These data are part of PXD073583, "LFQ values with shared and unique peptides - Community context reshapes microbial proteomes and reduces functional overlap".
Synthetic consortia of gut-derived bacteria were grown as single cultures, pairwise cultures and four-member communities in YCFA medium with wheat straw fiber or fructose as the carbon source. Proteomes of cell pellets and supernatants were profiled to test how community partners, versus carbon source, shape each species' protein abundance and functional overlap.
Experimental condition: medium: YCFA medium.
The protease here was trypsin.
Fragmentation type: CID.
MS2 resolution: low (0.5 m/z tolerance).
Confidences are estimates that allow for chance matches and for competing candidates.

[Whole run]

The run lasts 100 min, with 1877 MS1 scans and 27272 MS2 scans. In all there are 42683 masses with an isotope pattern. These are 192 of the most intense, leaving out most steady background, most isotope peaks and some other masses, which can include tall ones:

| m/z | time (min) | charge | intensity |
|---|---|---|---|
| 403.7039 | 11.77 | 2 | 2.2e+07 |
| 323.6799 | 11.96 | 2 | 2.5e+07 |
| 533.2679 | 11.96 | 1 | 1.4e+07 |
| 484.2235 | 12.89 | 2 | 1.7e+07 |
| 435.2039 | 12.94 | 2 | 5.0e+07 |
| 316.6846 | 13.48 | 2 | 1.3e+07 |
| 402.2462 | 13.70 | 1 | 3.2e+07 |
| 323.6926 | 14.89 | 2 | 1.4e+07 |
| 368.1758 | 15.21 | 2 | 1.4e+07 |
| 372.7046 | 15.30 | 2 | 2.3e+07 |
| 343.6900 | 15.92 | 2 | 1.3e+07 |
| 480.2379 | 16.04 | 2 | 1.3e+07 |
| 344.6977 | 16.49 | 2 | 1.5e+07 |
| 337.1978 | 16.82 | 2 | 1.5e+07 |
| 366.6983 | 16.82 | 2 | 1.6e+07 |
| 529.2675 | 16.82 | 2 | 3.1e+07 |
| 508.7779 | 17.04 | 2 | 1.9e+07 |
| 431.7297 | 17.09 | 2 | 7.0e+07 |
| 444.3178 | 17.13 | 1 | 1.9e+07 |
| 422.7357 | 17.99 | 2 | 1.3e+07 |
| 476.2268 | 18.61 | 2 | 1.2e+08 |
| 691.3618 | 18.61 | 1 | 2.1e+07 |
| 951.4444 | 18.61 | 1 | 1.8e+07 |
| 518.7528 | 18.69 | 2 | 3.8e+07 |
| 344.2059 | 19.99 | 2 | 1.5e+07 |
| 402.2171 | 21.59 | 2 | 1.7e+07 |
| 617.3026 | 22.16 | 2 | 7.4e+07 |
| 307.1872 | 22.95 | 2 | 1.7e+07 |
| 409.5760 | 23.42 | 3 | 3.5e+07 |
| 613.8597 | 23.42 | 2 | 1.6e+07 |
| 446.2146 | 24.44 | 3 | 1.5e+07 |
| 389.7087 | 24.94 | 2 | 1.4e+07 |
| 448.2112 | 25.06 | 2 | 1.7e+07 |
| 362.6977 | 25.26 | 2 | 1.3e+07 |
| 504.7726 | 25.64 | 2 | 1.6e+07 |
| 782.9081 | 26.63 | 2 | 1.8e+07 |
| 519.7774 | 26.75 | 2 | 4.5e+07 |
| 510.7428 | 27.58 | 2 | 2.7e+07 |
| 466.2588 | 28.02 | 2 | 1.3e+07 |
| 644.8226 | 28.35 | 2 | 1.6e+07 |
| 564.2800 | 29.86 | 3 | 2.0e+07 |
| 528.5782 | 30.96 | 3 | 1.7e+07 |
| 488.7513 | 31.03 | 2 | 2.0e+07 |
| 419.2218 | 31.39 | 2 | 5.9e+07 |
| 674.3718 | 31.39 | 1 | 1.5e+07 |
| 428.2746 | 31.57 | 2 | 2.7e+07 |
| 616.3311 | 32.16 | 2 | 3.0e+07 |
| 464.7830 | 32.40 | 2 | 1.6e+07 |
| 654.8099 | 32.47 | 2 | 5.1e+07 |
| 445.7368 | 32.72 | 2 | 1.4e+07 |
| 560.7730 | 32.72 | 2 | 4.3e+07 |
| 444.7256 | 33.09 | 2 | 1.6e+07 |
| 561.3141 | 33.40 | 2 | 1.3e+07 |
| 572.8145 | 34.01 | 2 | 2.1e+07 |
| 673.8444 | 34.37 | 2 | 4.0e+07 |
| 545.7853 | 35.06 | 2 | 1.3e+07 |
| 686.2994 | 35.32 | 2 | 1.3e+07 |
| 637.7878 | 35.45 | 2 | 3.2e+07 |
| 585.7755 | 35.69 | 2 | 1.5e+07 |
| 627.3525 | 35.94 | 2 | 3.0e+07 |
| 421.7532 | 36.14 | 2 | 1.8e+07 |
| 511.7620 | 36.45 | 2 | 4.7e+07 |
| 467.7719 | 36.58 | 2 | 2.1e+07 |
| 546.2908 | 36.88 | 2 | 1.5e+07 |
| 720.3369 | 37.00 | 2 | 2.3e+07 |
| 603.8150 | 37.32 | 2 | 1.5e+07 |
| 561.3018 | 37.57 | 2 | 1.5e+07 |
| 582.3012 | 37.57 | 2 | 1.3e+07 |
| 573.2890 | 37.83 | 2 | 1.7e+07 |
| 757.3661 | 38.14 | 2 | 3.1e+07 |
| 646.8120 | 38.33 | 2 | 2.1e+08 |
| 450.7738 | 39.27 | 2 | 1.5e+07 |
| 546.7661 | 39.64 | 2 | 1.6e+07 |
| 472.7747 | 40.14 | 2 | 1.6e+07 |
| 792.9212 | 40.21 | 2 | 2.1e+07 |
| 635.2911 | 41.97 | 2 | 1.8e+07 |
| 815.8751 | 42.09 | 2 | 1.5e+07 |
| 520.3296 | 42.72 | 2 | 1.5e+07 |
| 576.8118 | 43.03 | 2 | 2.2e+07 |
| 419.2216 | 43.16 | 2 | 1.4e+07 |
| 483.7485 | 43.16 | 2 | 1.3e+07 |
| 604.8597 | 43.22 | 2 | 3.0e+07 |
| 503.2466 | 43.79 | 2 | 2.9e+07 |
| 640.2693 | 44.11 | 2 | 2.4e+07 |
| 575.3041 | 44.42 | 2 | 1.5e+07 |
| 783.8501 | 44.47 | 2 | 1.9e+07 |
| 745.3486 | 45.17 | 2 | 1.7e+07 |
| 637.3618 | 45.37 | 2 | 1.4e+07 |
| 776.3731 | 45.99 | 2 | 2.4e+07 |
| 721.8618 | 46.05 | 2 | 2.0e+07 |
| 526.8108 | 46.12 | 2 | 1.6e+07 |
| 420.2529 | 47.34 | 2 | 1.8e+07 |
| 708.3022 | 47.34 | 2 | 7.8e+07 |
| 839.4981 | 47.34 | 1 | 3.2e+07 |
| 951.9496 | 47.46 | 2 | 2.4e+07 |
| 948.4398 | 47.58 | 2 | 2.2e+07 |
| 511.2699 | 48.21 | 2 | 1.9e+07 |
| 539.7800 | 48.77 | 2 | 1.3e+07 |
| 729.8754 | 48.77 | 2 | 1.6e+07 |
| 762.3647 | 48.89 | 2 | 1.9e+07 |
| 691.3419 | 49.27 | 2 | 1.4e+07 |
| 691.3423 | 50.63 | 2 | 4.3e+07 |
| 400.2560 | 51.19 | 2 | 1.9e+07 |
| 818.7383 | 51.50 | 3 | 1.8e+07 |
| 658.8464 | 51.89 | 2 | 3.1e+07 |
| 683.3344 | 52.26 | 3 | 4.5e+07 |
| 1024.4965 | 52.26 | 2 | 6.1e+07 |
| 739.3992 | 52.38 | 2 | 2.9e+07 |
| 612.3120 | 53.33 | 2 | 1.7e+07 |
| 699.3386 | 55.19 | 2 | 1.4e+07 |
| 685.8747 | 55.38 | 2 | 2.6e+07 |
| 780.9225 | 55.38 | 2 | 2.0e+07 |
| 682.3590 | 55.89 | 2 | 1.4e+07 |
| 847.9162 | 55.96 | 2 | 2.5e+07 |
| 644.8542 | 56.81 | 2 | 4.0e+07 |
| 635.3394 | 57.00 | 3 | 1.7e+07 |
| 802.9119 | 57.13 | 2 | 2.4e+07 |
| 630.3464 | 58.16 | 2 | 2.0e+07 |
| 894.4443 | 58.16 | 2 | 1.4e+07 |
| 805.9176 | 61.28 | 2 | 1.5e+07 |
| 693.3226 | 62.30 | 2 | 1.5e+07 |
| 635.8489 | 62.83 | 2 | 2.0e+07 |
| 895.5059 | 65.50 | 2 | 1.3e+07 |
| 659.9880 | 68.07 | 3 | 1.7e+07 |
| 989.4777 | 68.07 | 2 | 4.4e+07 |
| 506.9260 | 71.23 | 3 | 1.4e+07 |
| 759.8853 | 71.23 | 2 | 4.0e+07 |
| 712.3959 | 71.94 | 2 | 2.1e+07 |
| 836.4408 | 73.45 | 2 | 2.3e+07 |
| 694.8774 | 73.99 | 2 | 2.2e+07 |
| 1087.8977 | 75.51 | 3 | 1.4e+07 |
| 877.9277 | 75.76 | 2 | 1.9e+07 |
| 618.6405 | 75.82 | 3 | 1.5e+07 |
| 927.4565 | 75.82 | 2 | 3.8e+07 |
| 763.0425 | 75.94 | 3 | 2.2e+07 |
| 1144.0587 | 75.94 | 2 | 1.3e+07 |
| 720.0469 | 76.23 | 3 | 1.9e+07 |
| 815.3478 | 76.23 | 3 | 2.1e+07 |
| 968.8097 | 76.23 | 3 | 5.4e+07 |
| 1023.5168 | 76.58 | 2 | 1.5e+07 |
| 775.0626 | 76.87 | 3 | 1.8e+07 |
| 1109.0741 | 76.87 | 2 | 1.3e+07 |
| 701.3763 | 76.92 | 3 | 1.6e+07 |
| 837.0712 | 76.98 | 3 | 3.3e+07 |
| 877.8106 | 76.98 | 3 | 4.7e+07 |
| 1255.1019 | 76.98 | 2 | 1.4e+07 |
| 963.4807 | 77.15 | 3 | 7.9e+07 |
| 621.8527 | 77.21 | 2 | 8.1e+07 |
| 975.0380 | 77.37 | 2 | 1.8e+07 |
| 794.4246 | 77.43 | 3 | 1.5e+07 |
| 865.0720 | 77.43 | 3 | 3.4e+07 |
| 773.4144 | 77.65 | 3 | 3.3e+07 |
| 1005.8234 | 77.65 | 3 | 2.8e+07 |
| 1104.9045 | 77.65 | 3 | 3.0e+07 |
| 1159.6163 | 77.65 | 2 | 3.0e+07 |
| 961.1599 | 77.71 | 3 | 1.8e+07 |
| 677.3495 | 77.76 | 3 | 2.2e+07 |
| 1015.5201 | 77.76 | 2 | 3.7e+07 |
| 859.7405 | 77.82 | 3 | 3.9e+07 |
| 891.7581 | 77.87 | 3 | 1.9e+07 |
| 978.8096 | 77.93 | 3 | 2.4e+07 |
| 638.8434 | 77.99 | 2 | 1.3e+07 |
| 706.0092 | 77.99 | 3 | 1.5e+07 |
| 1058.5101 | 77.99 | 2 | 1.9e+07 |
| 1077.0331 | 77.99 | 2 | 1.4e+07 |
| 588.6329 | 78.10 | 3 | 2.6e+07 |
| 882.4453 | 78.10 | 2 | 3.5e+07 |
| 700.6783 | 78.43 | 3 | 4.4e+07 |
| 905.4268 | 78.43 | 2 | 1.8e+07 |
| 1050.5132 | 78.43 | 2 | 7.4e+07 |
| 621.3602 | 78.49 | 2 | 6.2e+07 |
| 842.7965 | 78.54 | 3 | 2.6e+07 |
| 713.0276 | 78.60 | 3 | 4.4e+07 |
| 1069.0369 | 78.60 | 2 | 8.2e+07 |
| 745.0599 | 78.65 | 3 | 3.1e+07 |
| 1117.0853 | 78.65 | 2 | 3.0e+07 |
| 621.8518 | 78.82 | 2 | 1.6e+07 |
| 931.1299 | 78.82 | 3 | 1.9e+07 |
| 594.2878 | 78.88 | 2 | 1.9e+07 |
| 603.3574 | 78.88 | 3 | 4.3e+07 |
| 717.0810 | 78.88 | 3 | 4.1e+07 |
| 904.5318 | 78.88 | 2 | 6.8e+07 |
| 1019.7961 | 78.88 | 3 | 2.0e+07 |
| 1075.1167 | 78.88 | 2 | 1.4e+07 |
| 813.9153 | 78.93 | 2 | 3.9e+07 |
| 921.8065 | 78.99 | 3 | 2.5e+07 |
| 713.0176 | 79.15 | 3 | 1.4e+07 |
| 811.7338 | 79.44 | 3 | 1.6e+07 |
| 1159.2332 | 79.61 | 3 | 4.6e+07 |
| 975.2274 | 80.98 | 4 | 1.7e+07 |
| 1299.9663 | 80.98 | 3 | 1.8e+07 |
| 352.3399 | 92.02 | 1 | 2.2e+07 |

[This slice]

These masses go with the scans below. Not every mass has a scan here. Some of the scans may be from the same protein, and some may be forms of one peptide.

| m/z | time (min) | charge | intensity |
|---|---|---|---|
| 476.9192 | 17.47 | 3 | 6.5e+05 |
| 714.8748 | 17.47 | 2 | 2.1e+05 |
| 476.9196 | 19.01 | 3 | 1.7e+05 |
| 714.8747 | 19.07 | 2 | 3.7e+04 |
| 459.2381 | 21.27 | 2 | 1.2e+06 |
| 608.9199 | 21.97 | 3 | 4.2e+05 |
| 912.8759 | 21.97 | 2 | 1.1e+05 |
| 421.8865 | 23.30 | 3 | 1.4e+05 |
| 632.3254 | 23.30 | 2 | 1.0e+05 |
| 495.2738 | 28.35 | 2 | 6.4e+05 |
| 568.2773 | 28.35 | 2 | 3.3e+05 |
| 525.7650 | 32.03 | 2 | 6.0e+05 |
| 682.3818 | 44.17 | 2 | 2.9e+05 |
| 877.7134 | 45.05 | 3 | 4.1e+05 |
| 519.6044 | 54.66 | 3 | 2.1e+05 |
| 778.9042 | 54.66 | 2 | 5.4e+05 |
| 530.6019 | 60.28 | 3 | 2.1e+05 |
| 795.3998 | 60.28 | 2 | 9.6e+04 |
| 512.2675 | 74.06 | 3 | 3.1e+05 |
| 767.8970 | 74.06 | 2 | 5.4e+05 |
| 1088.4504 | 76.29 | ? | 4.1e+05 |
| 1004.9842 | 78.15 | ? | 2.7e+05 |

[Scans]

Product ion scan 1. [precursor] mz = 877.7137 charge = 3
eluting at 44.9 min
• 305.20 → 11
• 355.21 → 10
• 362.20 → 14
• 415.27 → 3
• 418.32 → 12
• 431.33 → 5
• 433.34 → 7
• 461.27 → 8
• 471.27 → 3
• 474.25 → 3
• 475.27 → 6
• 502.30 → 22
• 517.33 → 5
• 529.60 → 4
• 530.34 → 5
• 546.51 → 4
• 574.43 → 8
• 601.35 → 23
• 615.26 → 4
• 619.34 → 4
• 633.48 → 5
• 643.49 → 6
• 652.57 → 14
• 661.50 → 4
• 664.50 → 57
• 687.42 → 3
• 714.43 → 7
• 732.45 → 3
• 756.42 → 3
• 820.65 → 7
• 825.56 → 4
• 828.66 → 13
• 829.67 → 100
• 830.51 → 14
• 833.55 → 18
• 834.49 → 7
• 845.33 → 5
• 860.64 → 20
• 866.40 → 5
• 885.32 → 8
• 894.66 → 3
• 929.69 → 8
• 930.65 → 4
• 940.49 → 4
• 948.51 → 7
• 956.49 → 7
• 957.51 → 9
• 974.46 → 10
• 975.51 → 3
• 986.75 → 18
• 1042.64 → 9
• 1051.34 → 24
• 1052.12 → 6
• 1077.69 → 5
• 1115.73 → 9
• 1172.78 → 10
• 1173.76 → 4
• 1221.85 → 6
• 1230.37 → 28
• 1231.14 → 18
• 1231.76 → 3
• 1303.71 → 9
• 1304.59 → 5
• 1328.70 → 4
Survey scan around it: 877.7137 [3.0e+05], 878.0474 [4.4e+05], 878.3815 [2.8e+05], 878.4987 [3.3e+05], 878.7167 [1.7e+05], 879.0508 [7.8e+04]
Ion assignments:
mz,ion
652.57,y11^2
664.50,b12^2
756.42,b7-18
829.67,y14^2
833.55,y7
834.49,y7 13C
845.33,b8
929.69,y16^2
956.49,b9-18
957.51,b9-17
974.46,b9
975.51,b9 13C
986.75,y17^2
1051.34,y18^2
1077.69,y9
1115.73,y19^2
1172.78,y20^2
1230.37,y21^2
1303.71,y11
1304.59,y11 13C
1328.70,b12
Rank 1: TADNEENAEPKEPEEDPMETLDK, 0.99
From: ATPase family associated with various cellular activities (AAA) (SAMN02745229_02785, A0A1M5ZXI2, Butyrivibrio fibrisolvens)

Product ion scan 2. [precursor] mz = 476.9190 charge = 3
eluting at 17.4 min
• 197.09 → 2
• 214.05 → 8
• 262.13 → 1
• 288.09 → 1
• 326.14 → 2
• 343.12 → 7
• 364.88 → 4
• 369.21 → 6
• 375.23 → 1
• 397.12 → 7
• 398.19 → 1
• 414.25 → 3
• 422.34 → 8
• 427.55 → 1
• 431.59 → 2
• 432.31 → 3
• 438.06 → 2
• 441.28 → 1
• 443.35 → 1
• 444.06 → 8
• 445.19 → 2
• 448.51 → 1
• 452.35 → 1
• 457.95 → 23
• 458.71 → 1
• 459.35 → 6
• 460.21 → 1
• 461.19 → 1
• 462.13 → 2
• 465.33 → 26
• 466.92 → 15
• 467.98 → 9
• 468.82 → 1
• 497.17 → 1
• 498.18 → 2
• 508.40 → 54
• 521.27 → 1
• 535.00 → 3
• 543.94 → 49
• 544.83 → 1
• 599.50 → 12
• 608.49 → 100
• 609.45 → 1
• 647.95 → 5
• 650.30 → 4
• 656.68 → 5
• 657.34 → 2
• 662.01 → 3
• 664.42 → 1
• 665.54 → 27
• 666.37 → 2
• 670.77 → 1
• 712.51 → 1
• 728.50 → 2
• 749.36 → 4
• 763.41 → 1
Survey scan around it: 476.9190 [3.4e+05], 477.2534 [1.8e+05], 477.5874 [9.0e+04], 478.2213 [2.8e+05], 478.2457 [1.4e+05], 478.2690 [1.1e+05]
Ion assignments:
mz,ion
197.09,b2-17
214.05,b2
343.12,b3
364.88,y7^2
397.12,b4-17
398.19,b4-17 13C
414.25,b4
422.34,y8^2
444.06,y13^3
457.95,y9^2
508.40,y10^2
543.94,y11^2
599.50,y12-18^2
608.49,y12^2
665.54,y13^2
Rank 1: VNEATAN(+0.98)GVRPATK, 0.98
From: ATPase family associated with various cellular activities (AAA) (SAMN02745229_02785, A0A1M5ZXI2, Butyrivibrio fibrisolvens)

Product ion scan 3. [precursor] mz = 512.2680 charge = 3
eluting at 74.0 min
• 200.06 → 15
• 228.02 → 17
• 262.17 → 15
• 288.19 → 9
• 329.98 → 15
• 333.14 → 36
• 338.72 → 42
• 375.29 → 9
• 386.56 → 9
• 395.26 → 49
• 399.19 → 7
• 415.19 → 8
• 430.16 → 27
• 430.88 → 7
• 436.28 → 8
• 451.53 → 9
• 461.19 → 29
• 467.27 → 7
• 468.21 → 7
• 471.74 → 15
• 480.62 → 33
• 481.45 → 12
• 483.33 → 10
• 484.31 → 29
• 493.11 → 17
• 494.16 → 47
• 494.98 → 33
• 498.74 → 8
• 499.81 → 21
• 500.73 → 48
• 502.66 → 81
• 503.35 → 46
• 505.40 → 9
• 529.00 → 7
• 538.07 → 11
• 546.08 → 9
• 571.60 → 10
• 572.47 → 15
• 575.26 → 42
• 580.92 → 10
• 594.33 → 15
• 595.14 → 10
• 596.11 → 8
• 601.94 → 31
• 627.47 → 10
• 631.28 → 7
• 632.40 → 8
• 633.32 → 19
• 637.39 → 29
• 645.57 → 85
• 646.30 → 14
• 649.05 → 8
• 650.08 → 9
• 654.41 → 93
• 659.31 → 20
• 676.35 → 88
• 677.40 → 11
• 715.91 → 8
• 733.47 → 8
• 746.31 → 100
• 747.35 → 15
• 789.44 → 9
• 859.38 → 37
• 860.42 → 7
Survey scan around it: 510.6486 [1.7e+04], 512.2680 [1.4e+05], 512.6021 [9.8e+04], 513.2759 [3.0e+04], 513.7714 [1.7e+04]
Ion assignments:
mz,ion
200.06,a2
228.02,b2
262.17,y2
288.19,y5^2
333.14,y3
338.72,y6^2
375.29,b3
395.26,y7^2
430.16,b7^2
461.19,y4
471.74,b8-18^2
480.62,b8^2
538.07,b9^2
575.26,y5
580.92,y10^2
601.94,b10^2
633.32,b5
637.39,b11^2
654.41,y11^2
659.31,y6-17
676.35,y6
677.40,y6 13C
746.31,b6
747.35,b6 13C
789.44,y7
859.38,b7
860.42,b7 13C
Rank 1: NLFEEIITNQASR, 0.99
From: ATPase family associated with various cellular activities (AAA) (SAMN02745229_02785, A0A1M5ZXI2, Butyrivibrio fibrisolvens)

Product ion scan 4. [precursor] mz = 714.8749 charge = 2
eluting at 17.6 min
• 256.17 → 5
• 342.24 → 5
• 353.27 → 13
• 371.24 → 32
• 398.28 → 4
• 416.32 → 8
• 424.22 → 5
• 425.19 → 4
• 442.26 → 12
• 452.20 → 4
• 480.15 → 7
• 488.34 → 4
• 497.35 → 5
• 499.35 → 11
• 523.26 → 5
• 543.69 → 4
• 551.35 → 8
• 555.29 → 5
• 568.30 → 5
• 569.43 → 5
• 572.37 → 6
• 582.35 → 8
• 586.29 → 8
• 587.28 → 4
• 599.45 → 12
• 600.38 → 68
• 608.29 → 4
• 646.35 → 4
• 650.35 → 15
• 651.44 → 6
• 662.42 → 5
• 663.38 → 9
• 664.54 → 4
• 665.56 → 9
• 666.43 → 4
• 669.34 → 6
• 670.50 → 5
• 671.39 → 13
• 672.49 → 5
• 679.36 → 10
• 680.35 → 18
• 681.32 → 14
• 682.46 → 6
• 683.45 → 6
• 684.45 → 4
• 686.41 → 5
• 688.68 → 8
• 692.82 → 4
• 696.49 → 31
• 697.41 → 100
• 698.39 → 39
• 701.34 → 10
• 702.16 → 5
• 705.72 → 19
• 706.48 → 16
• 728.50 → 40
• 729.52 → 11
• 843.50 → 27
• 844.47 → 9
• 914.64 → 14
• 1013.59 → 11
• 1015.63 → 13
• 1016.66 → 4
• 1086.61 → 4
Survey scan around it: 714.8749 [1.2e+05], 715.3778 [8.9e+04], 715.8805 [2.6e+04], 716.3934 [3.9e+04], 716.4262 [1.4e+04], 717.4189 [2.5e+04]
Ion assignments:
mz,ion
398.28,y4-18
416.32,y4
497.35,b5-18
555.29,y5-17
568.30,b6-18
572.37,y5
586.29,b6
587.28,b6 13C
599.45,y12-18^2
665.56,y13^2
671.39,y6
672.49,y6 13C
701.34,b7
702.16,b7 13C
728.50,y7
729.52,y7 13C
843.50,y8
844.47,y8 13C
914.64,y9
1013.59,b10
1015.63,y10
1016.66,y10 13C
1086.61,y11
Rank 1: VNEATAN(+0.98)GVRPATK, 0.99
From: ATPase family associated with various cellular activities (AAA) (SAMN02745229_02785, A0A1M5ZXI2, Butyrivibrio fibrisolvens)

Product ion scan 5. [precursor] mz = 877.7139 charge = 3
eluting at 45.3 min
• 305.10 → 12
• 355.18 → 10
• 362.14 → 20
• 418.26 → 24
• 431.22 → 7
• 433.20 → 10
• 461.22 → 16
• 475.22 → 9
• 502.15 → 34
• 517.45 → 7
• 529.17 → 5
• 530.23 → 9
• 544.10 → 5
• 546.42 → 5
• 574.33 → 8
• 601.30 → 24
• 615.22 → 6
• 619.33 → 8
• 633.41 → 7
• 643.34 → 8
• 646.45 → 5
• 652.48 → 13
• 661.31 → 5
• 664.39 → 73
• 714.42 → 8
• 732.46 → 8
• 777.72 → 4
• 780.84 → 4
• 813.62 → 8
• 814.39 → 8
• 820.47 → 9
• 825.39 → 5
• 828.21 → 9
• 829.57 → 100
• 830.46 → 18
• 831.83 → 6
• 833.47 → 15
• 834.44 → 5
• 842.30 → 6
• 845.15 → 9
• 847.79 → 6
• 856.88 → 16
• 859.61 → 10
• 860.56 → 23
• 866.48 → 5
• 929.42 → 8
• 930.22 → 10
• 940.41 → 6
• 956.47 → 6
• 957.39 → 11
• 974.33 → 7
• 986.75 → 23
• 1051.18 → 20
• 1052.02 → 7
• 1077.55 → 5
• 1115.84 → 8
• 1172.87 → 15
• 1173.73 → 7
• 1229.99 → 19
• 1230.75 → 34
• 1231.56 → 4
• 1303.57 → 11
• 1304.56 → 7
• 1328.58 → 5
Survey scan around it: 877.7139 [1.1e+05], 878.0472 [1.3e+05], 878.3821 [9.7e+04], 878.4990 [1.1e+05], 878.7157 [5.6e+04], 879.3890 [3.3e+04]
The same precursor as scan 1 and at about the same time. The peaks in common include that scan's y11, y11^2, y14^2, y16^2, y17^2, y18^2, y20^2 and y21^2.
Ion assignments:
mz,ion
643.34,y11-18^2 or b6-17
652.48,y11^2
664.39,b12^2
777.72,b14^2
780.84,y13^2
820.47,y21^3 or y14-18^2
828.21,b8-17
829.57,y14^2
833.47,y7
834.44,y7 13C
842.30,b15^2
845.15,b8
929.42,y16^2
956.47,b9-18
957.39,b9-17
974.33,b9
986.75,y17^2
1051.18,y18^2
1077.55,y9
1172.87,y20^2
1229.99,y21^2
1303.57,y11
1304.56,y11 13C
1328.58,b12
Rank 1: TADNEENAEPKEPEEDPMETLDK, 0.99
From: ATPase family associated with various cellular activities (AAA) (SAMN02745229_02785, A0A1M5ZXI2, Butyrivibrio fibrisolvens)

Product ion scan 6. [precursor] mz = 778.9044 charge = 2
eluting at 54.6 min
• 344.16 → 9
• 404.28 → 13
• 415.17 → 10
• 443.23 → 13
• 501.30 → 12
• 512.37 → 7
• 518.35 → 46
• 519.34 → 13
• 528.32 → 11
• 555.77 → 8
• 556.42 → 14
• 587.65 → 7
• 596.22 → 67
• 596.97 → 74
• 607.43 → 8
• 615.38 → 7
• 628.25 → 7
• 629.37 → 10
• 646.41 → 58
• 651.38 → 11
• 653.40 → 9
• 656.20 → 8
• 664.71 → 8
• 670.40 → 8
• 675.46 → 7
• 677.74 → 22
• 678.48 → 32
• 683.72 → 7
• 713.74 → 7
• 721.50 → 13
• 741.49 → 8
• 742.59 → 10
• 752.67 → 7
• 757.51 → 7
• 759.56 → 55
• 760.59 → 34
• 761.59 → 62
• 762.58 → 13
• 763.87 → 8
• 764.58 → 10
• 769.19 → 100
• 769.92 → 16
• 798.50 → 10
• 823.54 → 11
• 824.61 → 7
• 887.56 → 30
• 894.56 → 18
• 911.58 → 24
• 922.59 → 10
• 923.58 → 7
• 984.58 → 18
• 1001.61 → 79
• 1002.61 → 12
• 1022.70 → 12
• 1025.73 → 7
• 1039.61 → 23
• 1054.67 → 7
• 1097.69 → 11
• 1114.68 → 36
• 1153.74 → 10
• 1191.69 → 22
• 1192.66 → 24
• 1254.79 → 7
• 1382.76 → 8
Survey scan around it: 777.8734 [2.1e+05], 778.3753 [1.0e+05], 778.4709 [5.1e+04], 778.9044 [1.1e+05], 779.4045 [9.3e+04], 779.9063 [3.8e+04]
Ion assignments:
mz,ion
344.16,b3
404.28,y3
443.23,b4
501.30,y4-17 or y8^2
518.35,y4
519.34,y4 13C
528.32,a5
556.42,b5
607.43,y10^2
629.37,y5-17
646.41,y5
653.40,b6-17
670.40,b6
741.49,y6-18
759.56,y6
760.59,y6 13C
769.92,precursor-18^2
798.50,b7
887.56,y7
894.56,b8-17
911.58,b8
984.58,y8-17
1001.61,y8
1002.61,y8 13C
1039.61,b9
1097.69,y9-17
1114.68,y9
1153.74,b10
1254.79,b11
1382.76,b12
Rank 1: LDDVLNQLQNTQR, 0.99
From: ATPase family associated with various cellular activities (AAA) (SAMN02745229_02785, A0A1M5ZXI2, Butyrivibrio fibrisolvens)

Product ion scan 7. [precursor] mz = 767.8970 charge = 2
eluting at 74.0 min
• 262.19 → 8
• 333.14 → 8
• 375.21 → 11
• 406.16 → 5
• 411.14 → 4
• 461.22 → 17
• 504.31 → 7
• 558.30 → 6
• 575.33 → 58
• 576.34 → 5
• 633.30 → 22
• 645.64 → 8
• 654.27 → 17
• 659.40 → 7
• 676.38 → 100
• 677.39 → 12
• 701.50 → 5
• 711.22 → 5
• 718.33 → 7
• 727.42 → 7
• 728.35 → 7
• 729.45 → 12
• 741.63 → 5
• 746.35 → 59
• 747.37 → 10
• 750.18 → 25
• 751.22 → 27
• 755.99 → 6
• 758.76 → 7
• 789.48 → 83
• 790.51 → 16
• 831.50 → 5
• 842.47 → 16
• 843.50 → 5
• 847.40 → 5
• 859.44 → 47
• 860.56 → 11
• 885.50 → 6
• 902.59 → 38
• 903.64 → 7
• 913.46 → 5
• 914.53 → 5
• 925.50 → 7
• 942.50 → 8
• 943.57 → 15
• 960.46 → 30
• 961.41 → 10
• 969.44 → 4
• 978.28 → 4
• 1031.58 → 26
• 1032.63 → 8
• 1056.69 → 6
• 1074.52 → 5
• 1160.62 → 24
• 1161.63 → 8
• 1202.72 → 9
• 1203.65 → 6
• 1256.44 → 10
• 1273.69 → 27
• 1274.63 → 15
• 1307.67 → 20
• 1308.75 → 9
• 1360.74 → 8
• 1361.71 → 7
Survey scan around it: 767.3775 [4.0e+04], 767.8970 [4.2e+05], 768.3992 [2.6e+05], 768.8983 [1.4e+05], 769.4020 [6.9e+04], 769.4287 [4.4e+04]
Same neutral mass as scan 3, in a different charge state and at about the same time. The peaks in common include scan 3's b7, y2, y3, y4, y5, y6, y7 and y11^2.
Ion assignments:
mz,ion
262.19,y2
333.14,y3
375.21,b3
461.22,y4
504.31,b4
558.30,y5-17
575.33,y5
576.34,y5 13C
633.30,b5
654.27,y11^2
659.40,y6-17
676.38,y6
677.39,y6 13C
718.33,a6
728.35,b6-18
729.45,b6-17
746.35,b6
747.37,b6 13C
789.48,y7
790.51,y7 13C
831.50,a7
842.47,b7-17
843.50,b7-17 13C
859.44,b7
860.56,b7 13C
885.50,y8-17
902.59,y8
903.64,y8 13C
942.50,b8-18
943.57,b8-17
960.46,b8
961.41,b8 13C
1031.58,y9
1032.63,y9 13C
1056.69,b9-18
1074.52,b9
1160.62,y10
1161.63,y10 13C
1202.72,b10
1203.65,b10 13C
1273.69,b11
1274.63,b11 13C
1307.67,y11
1308.75,y11 13C
1360.74,b12
1361.71,b12 13C
Rank 1: NLFEEIITNQASR, 0.99
From: ATPase family associated with various cellular activities (AAA) (SAMN02745229_02785, A0A1M5ZXI2, Butyrivibrio fibrisolvens)

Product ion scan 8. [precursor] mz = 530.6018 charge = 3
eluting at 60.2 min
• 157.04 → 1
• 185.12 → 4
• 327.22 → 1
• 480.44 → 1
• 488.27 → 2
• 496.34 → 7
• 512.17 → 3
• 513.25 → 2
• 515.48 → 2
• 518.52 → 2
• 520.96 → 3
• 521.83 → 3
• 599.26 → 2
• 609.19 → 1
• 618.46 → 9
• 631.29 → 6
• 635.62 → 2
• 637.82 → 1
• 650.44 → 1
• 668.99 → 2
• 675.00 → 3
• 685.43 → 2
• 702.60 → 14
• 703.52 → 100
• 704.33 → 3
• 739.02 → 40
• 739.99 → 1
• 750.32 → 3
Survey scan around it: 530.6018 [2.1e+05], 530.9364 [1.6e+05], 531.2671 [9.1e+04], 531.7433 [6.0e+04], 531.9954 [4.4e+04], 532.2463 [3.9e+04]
Ion assignments:
mz,ion
185.12,b2
496.34,y8^2
618.46,y10^2
675.00,y11^2
703.52,y12^2
739.02,y13^2
750.32,y6
Rank 1: IAGIEDLKPEDMMK, 0.99
From: ATPase family associated with various cellular activities (AAA) (SAMN02745229_02785, A0A1M5ZXI2, Butyrivibrio fibrisolvens)

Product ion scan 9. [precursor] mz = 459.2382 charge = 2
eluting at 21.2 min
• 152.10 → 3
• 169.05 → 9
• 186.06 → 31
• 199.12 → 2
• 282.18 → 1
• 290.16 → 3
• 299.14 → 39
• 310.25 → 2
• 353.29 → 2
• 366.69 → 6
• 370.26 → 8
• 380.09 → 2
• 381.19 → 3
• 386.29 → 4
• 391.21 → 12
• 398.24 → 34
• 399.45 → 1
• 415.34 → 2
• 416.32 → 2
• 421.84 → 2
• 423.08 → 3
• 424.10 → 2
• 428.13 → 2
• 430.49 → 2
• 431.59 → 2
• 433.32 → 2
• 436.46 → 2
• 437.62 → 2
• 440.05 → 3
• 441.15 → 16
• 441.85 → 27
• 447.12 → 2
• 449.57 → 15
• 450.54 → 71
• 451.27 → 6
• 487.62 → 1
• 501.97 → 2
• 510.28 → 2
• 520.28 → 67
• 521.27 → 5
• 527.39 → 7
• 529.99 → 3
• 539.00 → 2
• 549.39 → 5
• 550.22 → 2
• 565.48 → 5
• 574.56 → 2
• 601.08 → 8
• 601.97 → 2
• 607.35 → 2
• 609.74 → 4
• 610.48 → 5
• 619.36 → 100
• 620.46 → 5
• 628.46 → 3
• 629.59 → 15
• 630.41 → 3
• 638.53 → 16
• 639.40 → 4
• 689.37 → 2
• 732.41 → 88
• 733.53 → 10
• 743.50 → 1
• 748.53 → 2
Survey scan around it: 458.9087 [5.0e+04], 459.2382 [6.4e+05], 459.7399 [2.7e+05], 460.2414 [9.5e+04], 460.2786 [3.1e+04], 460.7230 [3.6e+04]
Ion assignments:
mz,ion
169.05,b2-17
186.06,b2
290.16,y2
299.14,b3
366.69,y6^2
370.26,a4
381.19,b4-17
391.21,y3
398.24,b4
450.54,precursor-18^2
520.28,y4
521.27,y4 13C
527.39,b5
619.36,y5
620.46,y5 13C
628.46,b6
732.41,y6
733.53,y6 13C
Rank 1: GQLVETDR, 0.99
From: ATPase family associated with various cellular activities (AAA) (SAMN02745229_02785, A0A1M5ZXI2, Butyrivibrio fibrisolvens)

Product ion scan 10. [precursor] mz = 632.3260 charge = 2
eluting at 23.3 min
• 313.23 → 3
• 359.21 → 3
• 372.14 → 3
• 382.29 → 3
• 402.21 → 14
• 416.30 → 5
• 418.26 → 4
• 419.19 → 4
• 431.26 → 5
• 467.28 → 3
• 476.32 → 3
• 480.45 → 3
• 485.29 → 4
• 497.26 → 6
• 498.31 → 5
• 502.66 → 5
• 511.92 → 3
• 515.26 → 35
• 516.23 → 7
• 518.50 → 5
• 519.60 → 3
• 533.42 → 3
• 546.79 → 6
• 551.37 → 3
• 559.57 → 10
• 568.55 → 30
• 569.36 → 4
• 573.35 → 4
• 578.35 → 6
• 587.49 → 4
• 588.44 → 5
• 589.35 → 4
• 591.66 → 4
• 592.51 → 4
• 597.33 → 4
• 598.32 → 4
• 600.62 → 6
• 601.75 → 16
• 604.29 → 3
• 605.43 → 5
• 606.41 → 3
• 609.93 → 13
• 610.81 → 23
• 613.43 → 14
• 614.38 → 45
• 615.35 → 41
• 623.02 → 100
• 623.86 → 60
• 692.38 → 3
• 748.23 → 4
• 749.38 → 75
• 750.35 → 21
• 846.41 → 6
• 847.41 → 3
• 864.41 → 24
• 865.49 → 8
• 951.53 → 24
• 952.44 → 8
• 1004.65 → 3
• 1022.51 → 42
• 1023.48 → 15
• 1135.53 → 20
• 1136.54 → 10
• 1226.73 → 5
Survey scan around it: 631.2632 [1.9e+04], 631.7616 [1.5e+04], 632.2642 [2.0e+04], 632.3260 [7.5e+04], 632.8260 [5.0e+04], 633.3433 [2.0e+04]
Ion assignments:
mz,ion
313.23,b3
382.29,b4-18
431.26,y4
476.32,y9^2
497.26,b5-18
511.92,y10^2
515.26,b5
516.23,b5 13C
559.57,y11-18^2
568.55,y11^2
578.35,y5
623.02,precursor-18^2
692.38,y6
749.38,y7
750.35,y7 13C
846.41,y8-18
864.41,y8
865.49,y8 13C
951.53,y9
952.44,y9 13C
1022.51,y10
1023.48,y10 13C
1135.53,y11
1136.54,y11 13C
Rank 1: KLASN(+0.98)GNFANAR, 0.99
From: ATPase family associated with various cellular activities (AAA) (SAMN02745229_02785, A0A1M5ZXI2, Butyrivibrio fibrisolvens)

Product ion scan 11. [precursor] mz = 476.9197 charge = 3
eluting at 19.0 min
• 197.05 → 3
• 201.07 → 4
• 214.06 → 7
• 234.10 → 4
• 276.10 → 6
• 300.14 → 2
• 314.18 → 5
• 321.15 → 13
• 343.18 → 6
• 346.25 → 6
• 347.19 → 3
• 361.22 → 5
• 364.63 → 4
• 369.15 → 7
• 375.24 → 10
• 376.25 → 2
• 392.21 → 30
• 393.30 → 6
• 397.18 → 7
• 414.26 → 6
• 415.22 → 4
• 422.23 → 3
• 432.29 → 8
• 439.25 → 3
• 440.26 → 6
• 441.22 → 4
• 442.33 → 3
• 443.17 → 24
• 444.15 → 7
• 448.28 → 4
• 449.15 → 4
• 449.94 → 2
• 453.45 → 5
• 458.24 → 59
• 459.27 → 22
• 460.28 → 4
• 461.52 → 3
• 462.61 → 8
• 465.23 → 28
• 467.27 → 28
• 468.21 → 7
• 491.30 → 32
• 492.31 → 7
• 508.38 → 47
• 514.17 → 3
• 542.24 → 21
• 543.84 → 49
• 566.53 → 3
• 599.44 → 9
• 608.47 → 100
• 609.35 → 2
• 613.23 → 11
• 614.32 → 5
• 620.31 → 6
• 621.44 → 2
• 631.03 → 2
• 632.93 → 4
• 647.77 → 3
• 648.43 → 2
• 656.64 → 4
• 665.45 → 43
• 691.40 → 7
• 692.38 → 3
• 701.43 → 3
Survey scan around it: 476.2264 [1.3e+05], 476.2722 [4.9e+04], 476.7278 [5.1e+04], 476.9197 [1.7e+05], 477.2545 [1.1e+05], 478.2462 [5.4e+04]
Same precursor as scan 2, but 2 min later. Shared peaks include scan 2's b2, b3, b4, y9^2, y10^2, y11^2, y12^2 and y13^2.
Ion assignments:
mz,ion
214.06,b2
343.18,b3
414.26,b4
458.24,y9^2
508.38,y10^2
543.84,y11^2
599.44,y12-18^2
608.47,y12^2
665.45,y13^2
701.43,b7
Rank 1: VNEATAN(+0.98)GVRPATK, 0.95
From: ATPase family associated with various cellular activities (AAA) (SAMN02745229_02785, A0A1M5ZXI2, Butyrivibrio fibrisolvens)

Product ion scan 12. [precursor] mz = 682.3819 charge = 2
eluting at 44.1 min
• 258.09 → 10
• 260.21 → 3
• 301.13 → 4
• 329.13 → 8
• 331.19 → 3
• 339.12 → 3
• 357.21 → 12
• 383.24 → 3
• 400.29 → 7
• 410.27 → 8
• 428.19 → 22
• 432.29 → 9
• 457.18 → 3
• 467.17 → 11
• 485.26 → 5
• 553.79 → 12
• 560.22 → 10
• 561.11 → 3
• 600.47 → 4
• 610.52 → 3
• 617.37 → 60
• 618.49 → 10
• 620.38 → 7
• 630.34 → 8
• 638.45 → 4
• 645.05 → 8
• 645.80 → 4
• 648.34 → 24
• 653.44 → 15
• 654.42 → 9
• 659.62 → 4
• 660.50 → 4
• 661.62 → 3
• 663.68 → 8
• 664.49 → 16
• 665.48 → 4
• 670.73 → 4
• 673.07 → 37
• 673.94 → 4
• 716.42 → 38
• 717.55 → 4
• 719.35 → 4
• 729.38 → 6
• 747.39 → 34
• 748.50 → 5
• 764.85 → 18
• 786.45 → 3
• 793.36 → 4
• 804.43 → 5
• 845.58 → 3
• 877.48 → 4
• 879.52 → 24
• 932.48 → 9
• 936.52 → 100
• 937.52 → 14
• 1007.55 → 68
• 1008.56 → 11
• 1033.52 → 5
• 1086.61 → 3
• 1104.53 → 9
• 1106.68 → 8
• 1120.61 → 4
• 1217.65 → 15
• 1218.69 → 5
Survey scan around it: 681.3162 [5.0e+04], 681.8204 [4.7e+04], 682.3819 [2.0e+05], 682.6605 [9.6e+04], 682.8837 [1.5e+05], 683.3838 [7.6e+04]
Ion assignments:
mz,ion
258.09,b3
260.21,y2
329.13,a4
331.19,y3
339.12,b4-18
357.21,b4
400.29,a5
410.27,b5-18
428.19,b5
432.29,y4
457.18,a6
467.17,b6-18
485.26,b6
553.79,y11^2
560.22,y5
561.11,y5 13C
610.52,y12^2
617.37,y6
618.49,y6 13C
620.38,a7
630.34,b7-18
648.34,b7
673.07,precursor-18^2
716.42,y7
717.55,y7 13C
729.38,b8-18
747.39,b8
748.50,b8 13C
786.45,b9-18
804.43,b9
879.52,y8
932.48,b10
936.52,y9
937.52,y9 13C
1007.55,y10
1008.56,y10 13C
1033.52,b11
1086.61,b12-18
1104.53,b12
1106.68,y11
1217.65,b13
1218.69,b13 13C
Rank 1: SGLVAGYVGQTAIK, 0.99
From: ATPase family associated with various cellular activities (AAA) (SAMN02745229_02785, A0A1M5ZXI2, Butyrivibrio fibrisolvens)

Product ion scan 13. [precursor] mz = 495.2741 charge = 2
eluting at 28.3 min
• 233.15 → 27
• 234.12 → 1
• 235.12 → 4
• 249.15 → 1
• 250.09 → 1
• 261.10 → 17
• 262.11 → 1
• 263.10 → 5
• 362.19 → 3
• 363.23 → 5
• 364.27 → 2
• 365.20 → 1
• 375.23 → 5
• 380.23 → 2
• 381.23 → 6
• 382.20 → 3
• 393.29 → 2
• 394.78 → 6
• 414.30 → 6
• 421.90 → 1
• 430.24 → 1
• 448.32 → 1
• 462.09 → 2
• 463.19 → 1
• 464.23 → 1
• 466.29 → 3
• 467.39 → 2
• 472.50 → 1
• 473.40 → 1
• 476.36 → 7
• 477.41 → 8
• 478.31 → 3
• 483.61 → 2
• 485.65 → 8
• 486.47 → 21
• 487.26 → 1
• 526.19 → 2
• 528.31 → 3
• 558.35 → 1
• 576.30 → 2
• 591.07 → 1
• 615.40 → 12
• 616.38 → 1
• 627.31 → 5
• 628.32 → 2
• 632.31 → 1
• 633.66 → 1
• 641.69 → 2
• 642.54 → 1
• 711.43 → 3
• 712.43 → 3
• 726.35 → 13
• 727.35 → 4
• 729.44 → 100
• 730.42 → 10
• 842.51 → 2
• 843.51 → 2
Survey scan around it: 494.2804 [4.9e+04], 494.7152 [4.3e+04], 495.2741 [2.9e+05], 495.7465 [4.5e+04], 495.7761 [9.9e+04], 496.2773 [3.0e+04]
Ion assignments:
mz,ion
233.15,a2
261.10,b2
375.23,b3
414.30,y4
486.47,precursor-18^2
528.31,y5
576.30,b5
615.40,y6
616.38,y6 13C
711.43,y7-18
729.44,y7
730.42,b7
842.51,y8
Rank 1: FINSNPGLK, 0.99
From: ATPase family associated with various cellular activities (AAA) (SAMN02745229_02785, A0A1M5ZXI2, Butyrivibrio fibrisolvens)

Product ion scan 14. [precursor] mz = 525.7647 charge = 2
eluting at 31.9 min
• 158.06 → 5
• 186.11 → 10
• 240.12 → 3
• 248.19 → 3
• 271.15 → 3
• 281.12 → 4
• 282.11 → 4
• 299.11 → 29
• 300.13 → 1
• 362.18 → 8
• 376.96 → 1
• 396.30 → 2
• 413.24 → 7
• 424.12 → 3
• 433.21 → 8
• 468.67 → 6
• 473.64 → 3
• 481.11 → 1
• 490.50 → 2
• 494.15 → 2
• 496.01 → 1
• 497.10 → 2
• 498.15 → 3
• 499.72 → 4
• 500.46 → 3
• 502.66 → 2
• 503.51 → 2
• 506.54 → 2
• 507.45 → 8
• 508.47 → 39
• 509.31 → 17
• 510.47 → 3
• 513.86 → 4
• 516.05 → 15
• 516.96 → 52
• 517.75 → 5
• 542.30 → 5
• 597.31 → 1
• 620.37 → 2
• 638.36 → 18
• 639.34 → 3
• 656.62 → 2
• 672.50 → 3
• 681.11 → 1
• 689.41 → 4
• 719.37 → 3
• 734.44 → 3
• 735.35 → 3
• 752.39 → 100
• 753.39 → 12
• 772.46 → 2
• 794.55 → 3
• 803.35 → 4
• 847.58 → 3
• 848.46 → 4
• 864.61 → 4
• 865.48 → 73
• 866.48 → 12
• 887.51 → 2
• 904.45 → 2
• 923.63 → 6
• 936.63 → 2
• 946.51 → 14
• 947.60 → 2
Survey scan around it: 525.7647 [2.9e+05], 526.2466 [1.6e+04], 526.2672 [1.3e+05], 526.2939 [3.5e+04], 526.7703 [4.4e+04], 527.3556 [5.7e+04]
Ion assignments:
mz,ion
158.06,a2
186.11,b2
248.19,y2
271.15,a3
281.12,b3-18
282.11,b3-17
299.11,b3
362.18,y3
413.24,b4
433.21,y7^2
509.31,y4
510.47,y4 13C
516.96,precursor-18^2
542.30,b5
638.36,y5
639.34,y5 13C
689.41,b6
734.44,y6-18
735.35,y6-17
752.39,y6
753.39,y6 13C
803.35,b7
848.46,y7-17
865.48,y7
866.48,y7 13C
887.51,b8-17
904.45,b8
Rank 1: NALNEFNTK, 0.99
From: ATPase family associated with various cellular activities (AAA) (SAMN02745229_02785, A0A1M5ZXI2, Butyrivibrio fibrisolvens)

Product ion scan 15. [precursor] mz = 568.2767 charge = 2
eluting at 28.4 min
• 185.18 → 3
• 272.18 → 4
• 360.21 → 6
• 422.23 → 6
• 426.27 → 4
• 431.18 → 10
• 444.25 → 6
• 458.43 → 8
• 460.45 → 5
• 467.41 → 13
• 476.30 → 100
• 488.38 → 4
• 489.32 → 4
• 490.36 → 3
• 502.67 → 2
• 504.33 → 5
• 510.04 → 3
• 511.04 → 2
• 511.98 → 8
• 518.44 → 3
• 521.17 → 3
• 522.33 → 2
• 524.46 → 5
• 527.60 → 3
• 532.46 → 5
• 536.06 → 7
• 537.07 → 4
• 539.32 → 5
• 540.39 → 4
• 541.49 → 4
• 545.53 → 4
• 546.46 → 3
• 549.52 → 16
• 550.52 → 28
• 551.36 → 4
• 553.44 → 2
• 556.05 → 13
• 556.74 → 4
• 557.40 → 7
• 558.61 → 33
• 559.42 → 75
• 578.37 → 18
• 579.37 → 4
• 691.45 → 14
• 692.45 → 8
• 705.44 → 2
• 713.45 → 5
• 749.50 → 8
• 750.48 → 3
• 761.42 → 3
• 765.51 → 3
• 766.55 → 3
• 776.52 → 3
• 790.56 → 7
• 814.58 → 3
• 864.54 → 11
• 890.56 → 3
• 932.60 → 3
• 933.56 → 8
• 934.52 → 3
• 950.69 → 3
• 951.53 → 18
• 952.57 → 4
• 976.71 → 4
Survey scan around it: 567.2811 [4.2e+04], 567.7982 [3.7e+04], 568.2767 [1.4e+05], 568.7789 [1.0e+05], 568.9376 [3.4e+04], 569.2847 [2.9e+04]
Compared with scan 10, the neutral mass is about 128.10 Da lighter. The peaks in common include scan 10's y4, y5, y6, y7, y8, y9 and y9^2. Shifted by that mass: that scan's b3 to 185.18 (b2 here).
Ion assignments:
mz,ion
185.18,b2
272.18,b3
360.21,y3
426.27,b5-18
431.18,y4
444.25,b5
467.41,y9-18^2
476.30,y9^2
559.42,precursor-18^2
578.37,y5
579.37,y5 13C
692.45,y6
705.44,b7
749.50,y7
750.48,y7 13C
776.52,b8
864.54,y8
890.56,b9
933.56,y9-18 or a10
951.53,y9
952.57,y9 13C
Rank 1: LASN(+0.98)GNFANAR, 0.98
From: ATPase family associated with various cellular activities (AAA) (SAMN02745229_02785, A0A1M5ZXI2, Butyrivibrio fibrisolvens)

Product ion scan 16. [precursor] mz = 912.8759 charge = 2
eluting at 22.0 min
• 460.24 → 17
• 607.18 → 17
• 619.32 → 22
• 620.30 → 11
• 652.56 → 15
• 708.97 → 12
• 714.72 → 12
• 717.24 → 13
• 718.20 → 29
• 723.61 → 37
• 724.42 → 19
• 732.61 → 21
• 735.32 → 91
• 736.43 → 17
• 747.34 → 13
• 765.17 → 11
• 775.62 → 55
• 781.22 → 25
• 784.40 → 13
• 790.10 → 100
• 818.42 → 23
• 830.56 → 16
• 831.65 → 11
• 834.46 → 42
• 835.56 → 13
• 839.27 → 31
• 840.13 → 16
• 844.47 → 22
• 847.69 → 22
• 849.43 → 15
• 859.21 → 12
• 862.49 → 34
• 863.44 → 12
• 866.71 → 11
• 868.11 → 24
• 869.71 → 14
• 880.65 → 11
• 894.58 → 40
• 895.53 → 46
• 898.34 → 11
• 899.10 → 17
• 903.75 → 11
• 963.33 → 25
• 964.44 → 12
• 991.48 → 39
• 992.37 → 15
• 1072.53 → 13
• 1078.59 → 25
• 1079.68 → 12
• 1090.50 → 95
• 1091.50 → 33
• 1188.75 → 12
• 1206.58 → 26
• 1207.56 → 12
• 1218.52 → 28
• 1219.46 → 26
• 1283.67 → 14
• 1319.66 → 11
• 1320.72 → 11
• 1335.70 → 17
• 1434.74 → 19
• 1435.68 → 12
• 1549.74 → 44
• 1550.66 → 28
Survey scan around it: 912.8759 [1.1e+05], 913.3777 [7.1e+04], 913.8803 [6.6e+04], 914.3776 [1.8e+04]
Ion assignments:
mz,ion
607.18,y5
619.32,b5
620.30,b5 13C
732.61,y12^2
735.32,y6
736.43,y6 13C
747.34,b6
775.62,b13^2
790.10,y13^2
834.46,y7
835.56,y7 13C
844.47,b7-18
847.69,y14^2
862.49,b7
863.44,b7 13C
991.48,b8
992.37,b8 13C
1072.53,b9-18
1078.59,y9
1079.68,y9 13C
1090.50,b9
1091.50,b9 13C
1206.58,y10
1207.56,y10 13C
1218.52,b10
1219.46,b10 13C
1319.66,b11
1320.72,b11 13C
1335.70,y11
1434.74,b12
1435.68,b12 13C
1549.74,b13
1550.66,b13 13C
Rank 1: MDDQEKDEVKTDDQE, 0.99
From: ATPase family associated with various cellular activities (AAA) (SAMN02745229_02785, A0A1M5ZXI2, Butyrivibrio fibrisolvens)

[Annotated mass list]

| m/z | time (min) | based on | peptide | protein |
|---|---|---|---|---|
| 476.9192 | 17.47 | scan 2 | VNEATAN(+0.98)GVRPATK | ATPase family associated with various cellular activities (AAA) (A0A1M5ZXI2) |
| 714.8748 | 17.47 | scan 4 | VNEATAN(+0.98)GVRPATK | ATPase family associated with various cellular activities (AAA) (A0A1M5ZXI2) |
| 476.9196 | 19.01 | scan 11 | VNEATAN(+0.98)GVRPATK | ATPase family associated with various cellular activities (AAA) (A0A1M5ZXI2) |
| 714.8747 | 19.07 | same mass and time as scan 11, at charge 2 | VNEATAN(+0.98)GVRPATK | ATPase family associated with various cellular activities (AAA) (A0A1M5ZXI2) |
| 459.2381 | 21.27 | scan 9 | GQLVETDR | ATPase family associated with various cellular activities (AAA) (A0A1M5ZXI2) |
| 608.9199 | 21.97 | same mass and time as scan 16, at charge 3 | MDDQEKDEVKTDDQE | ATPase family associated with various cellular activities (AAA) (A0A1M5ZXI2) |
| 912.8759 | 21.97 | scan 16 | MDDQEKDEVKTDDQE | ATPase family associated with various cellular activities (AAA) (A0A1M5ZXI2) |
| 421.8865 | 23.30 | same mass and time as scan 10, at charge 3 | KLASN(+0.98)GNFANAR | ATPase family associated with various cellular activities (AAA) (A0A1M5ZXI2) |
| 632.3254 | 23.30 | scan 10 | KLASN(+0.98)GNFANAR | ATPase family associated with various cellular activities (AAA) (A0A1M5ZXI2) |
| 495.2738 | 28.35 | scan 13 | FINSNPGLK | ATPase family associated with various cellular activities (AAA) (A0A1M5ZXI2) |
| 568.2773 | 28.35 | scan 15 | LASN(+0.98)GNFANAR | ATPase family associated with various cellular activities (AAA) (A0A1M5ZXI2) |
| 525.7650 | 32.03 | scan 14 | NALNEFNTK | ATPase family associated with various cellular activities (AAA) (A0A1M5ZXI2) |
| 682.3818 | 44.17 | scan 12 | SGLVAGYVGQTAIK | ATPase family associated with various cellular activities (AAA) (A0A1M5ZXI2) |
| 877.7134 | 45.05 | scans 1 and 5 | TADNEENAEPKEPEEDPMETLDK | ATPase family associated with various cellular activities (AAA) (A0A1M5ZXI2) |
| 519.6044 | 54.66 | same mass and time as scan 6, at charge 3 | LDDVLNQLQNTQR | ATPase family associated with various cellular activities (AAA) (A0A1M5ZXI2) |
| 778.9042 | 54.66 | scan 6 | LDDVLNQLQNTQR | ATPase family associated with various cellular activities (AAA) (A0A1M5ZXI2) |
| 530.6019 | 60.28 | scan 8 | IAGIEDLKPEDMMK | ATPase family associated with various cellular activities (AAA) (A0A1M5ZXI2) |
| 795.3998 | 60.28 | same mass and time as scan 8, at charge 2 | IAGIEDLKPEDMMK | ATPase family associated with various cellular activities (AAA) (A0A1M5ZXI2) |
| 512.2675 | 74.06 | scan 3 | NLFEEIITNQASR | ATPase family associated with various cellular activities (AAA) (A0A1M5ZXI2) |
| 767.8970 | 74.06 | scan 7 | NLFEEIITNQASR | ATPase family associated with various cellular activities (AAA) (A0A1M5ZXI2) |
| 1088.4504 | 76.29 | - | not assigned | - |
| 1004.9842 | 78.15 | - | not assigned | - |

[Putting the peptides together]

- Scans 1, 2, 3, 4, 5, 6, 7, 8, 9, 10, 11, 12, 13, 14, 15 and 16: 12 peptides of ATPase family associated with various cellular activities (AAA) (SAMN02745229_02785, A0A1M5ZXI2, Butyrivibrio fibrisolvens). These scans cover residues 9-21, 81-126, 194-215, 276-284, 332-343, 347-373 and 429-443 of its 443 residues.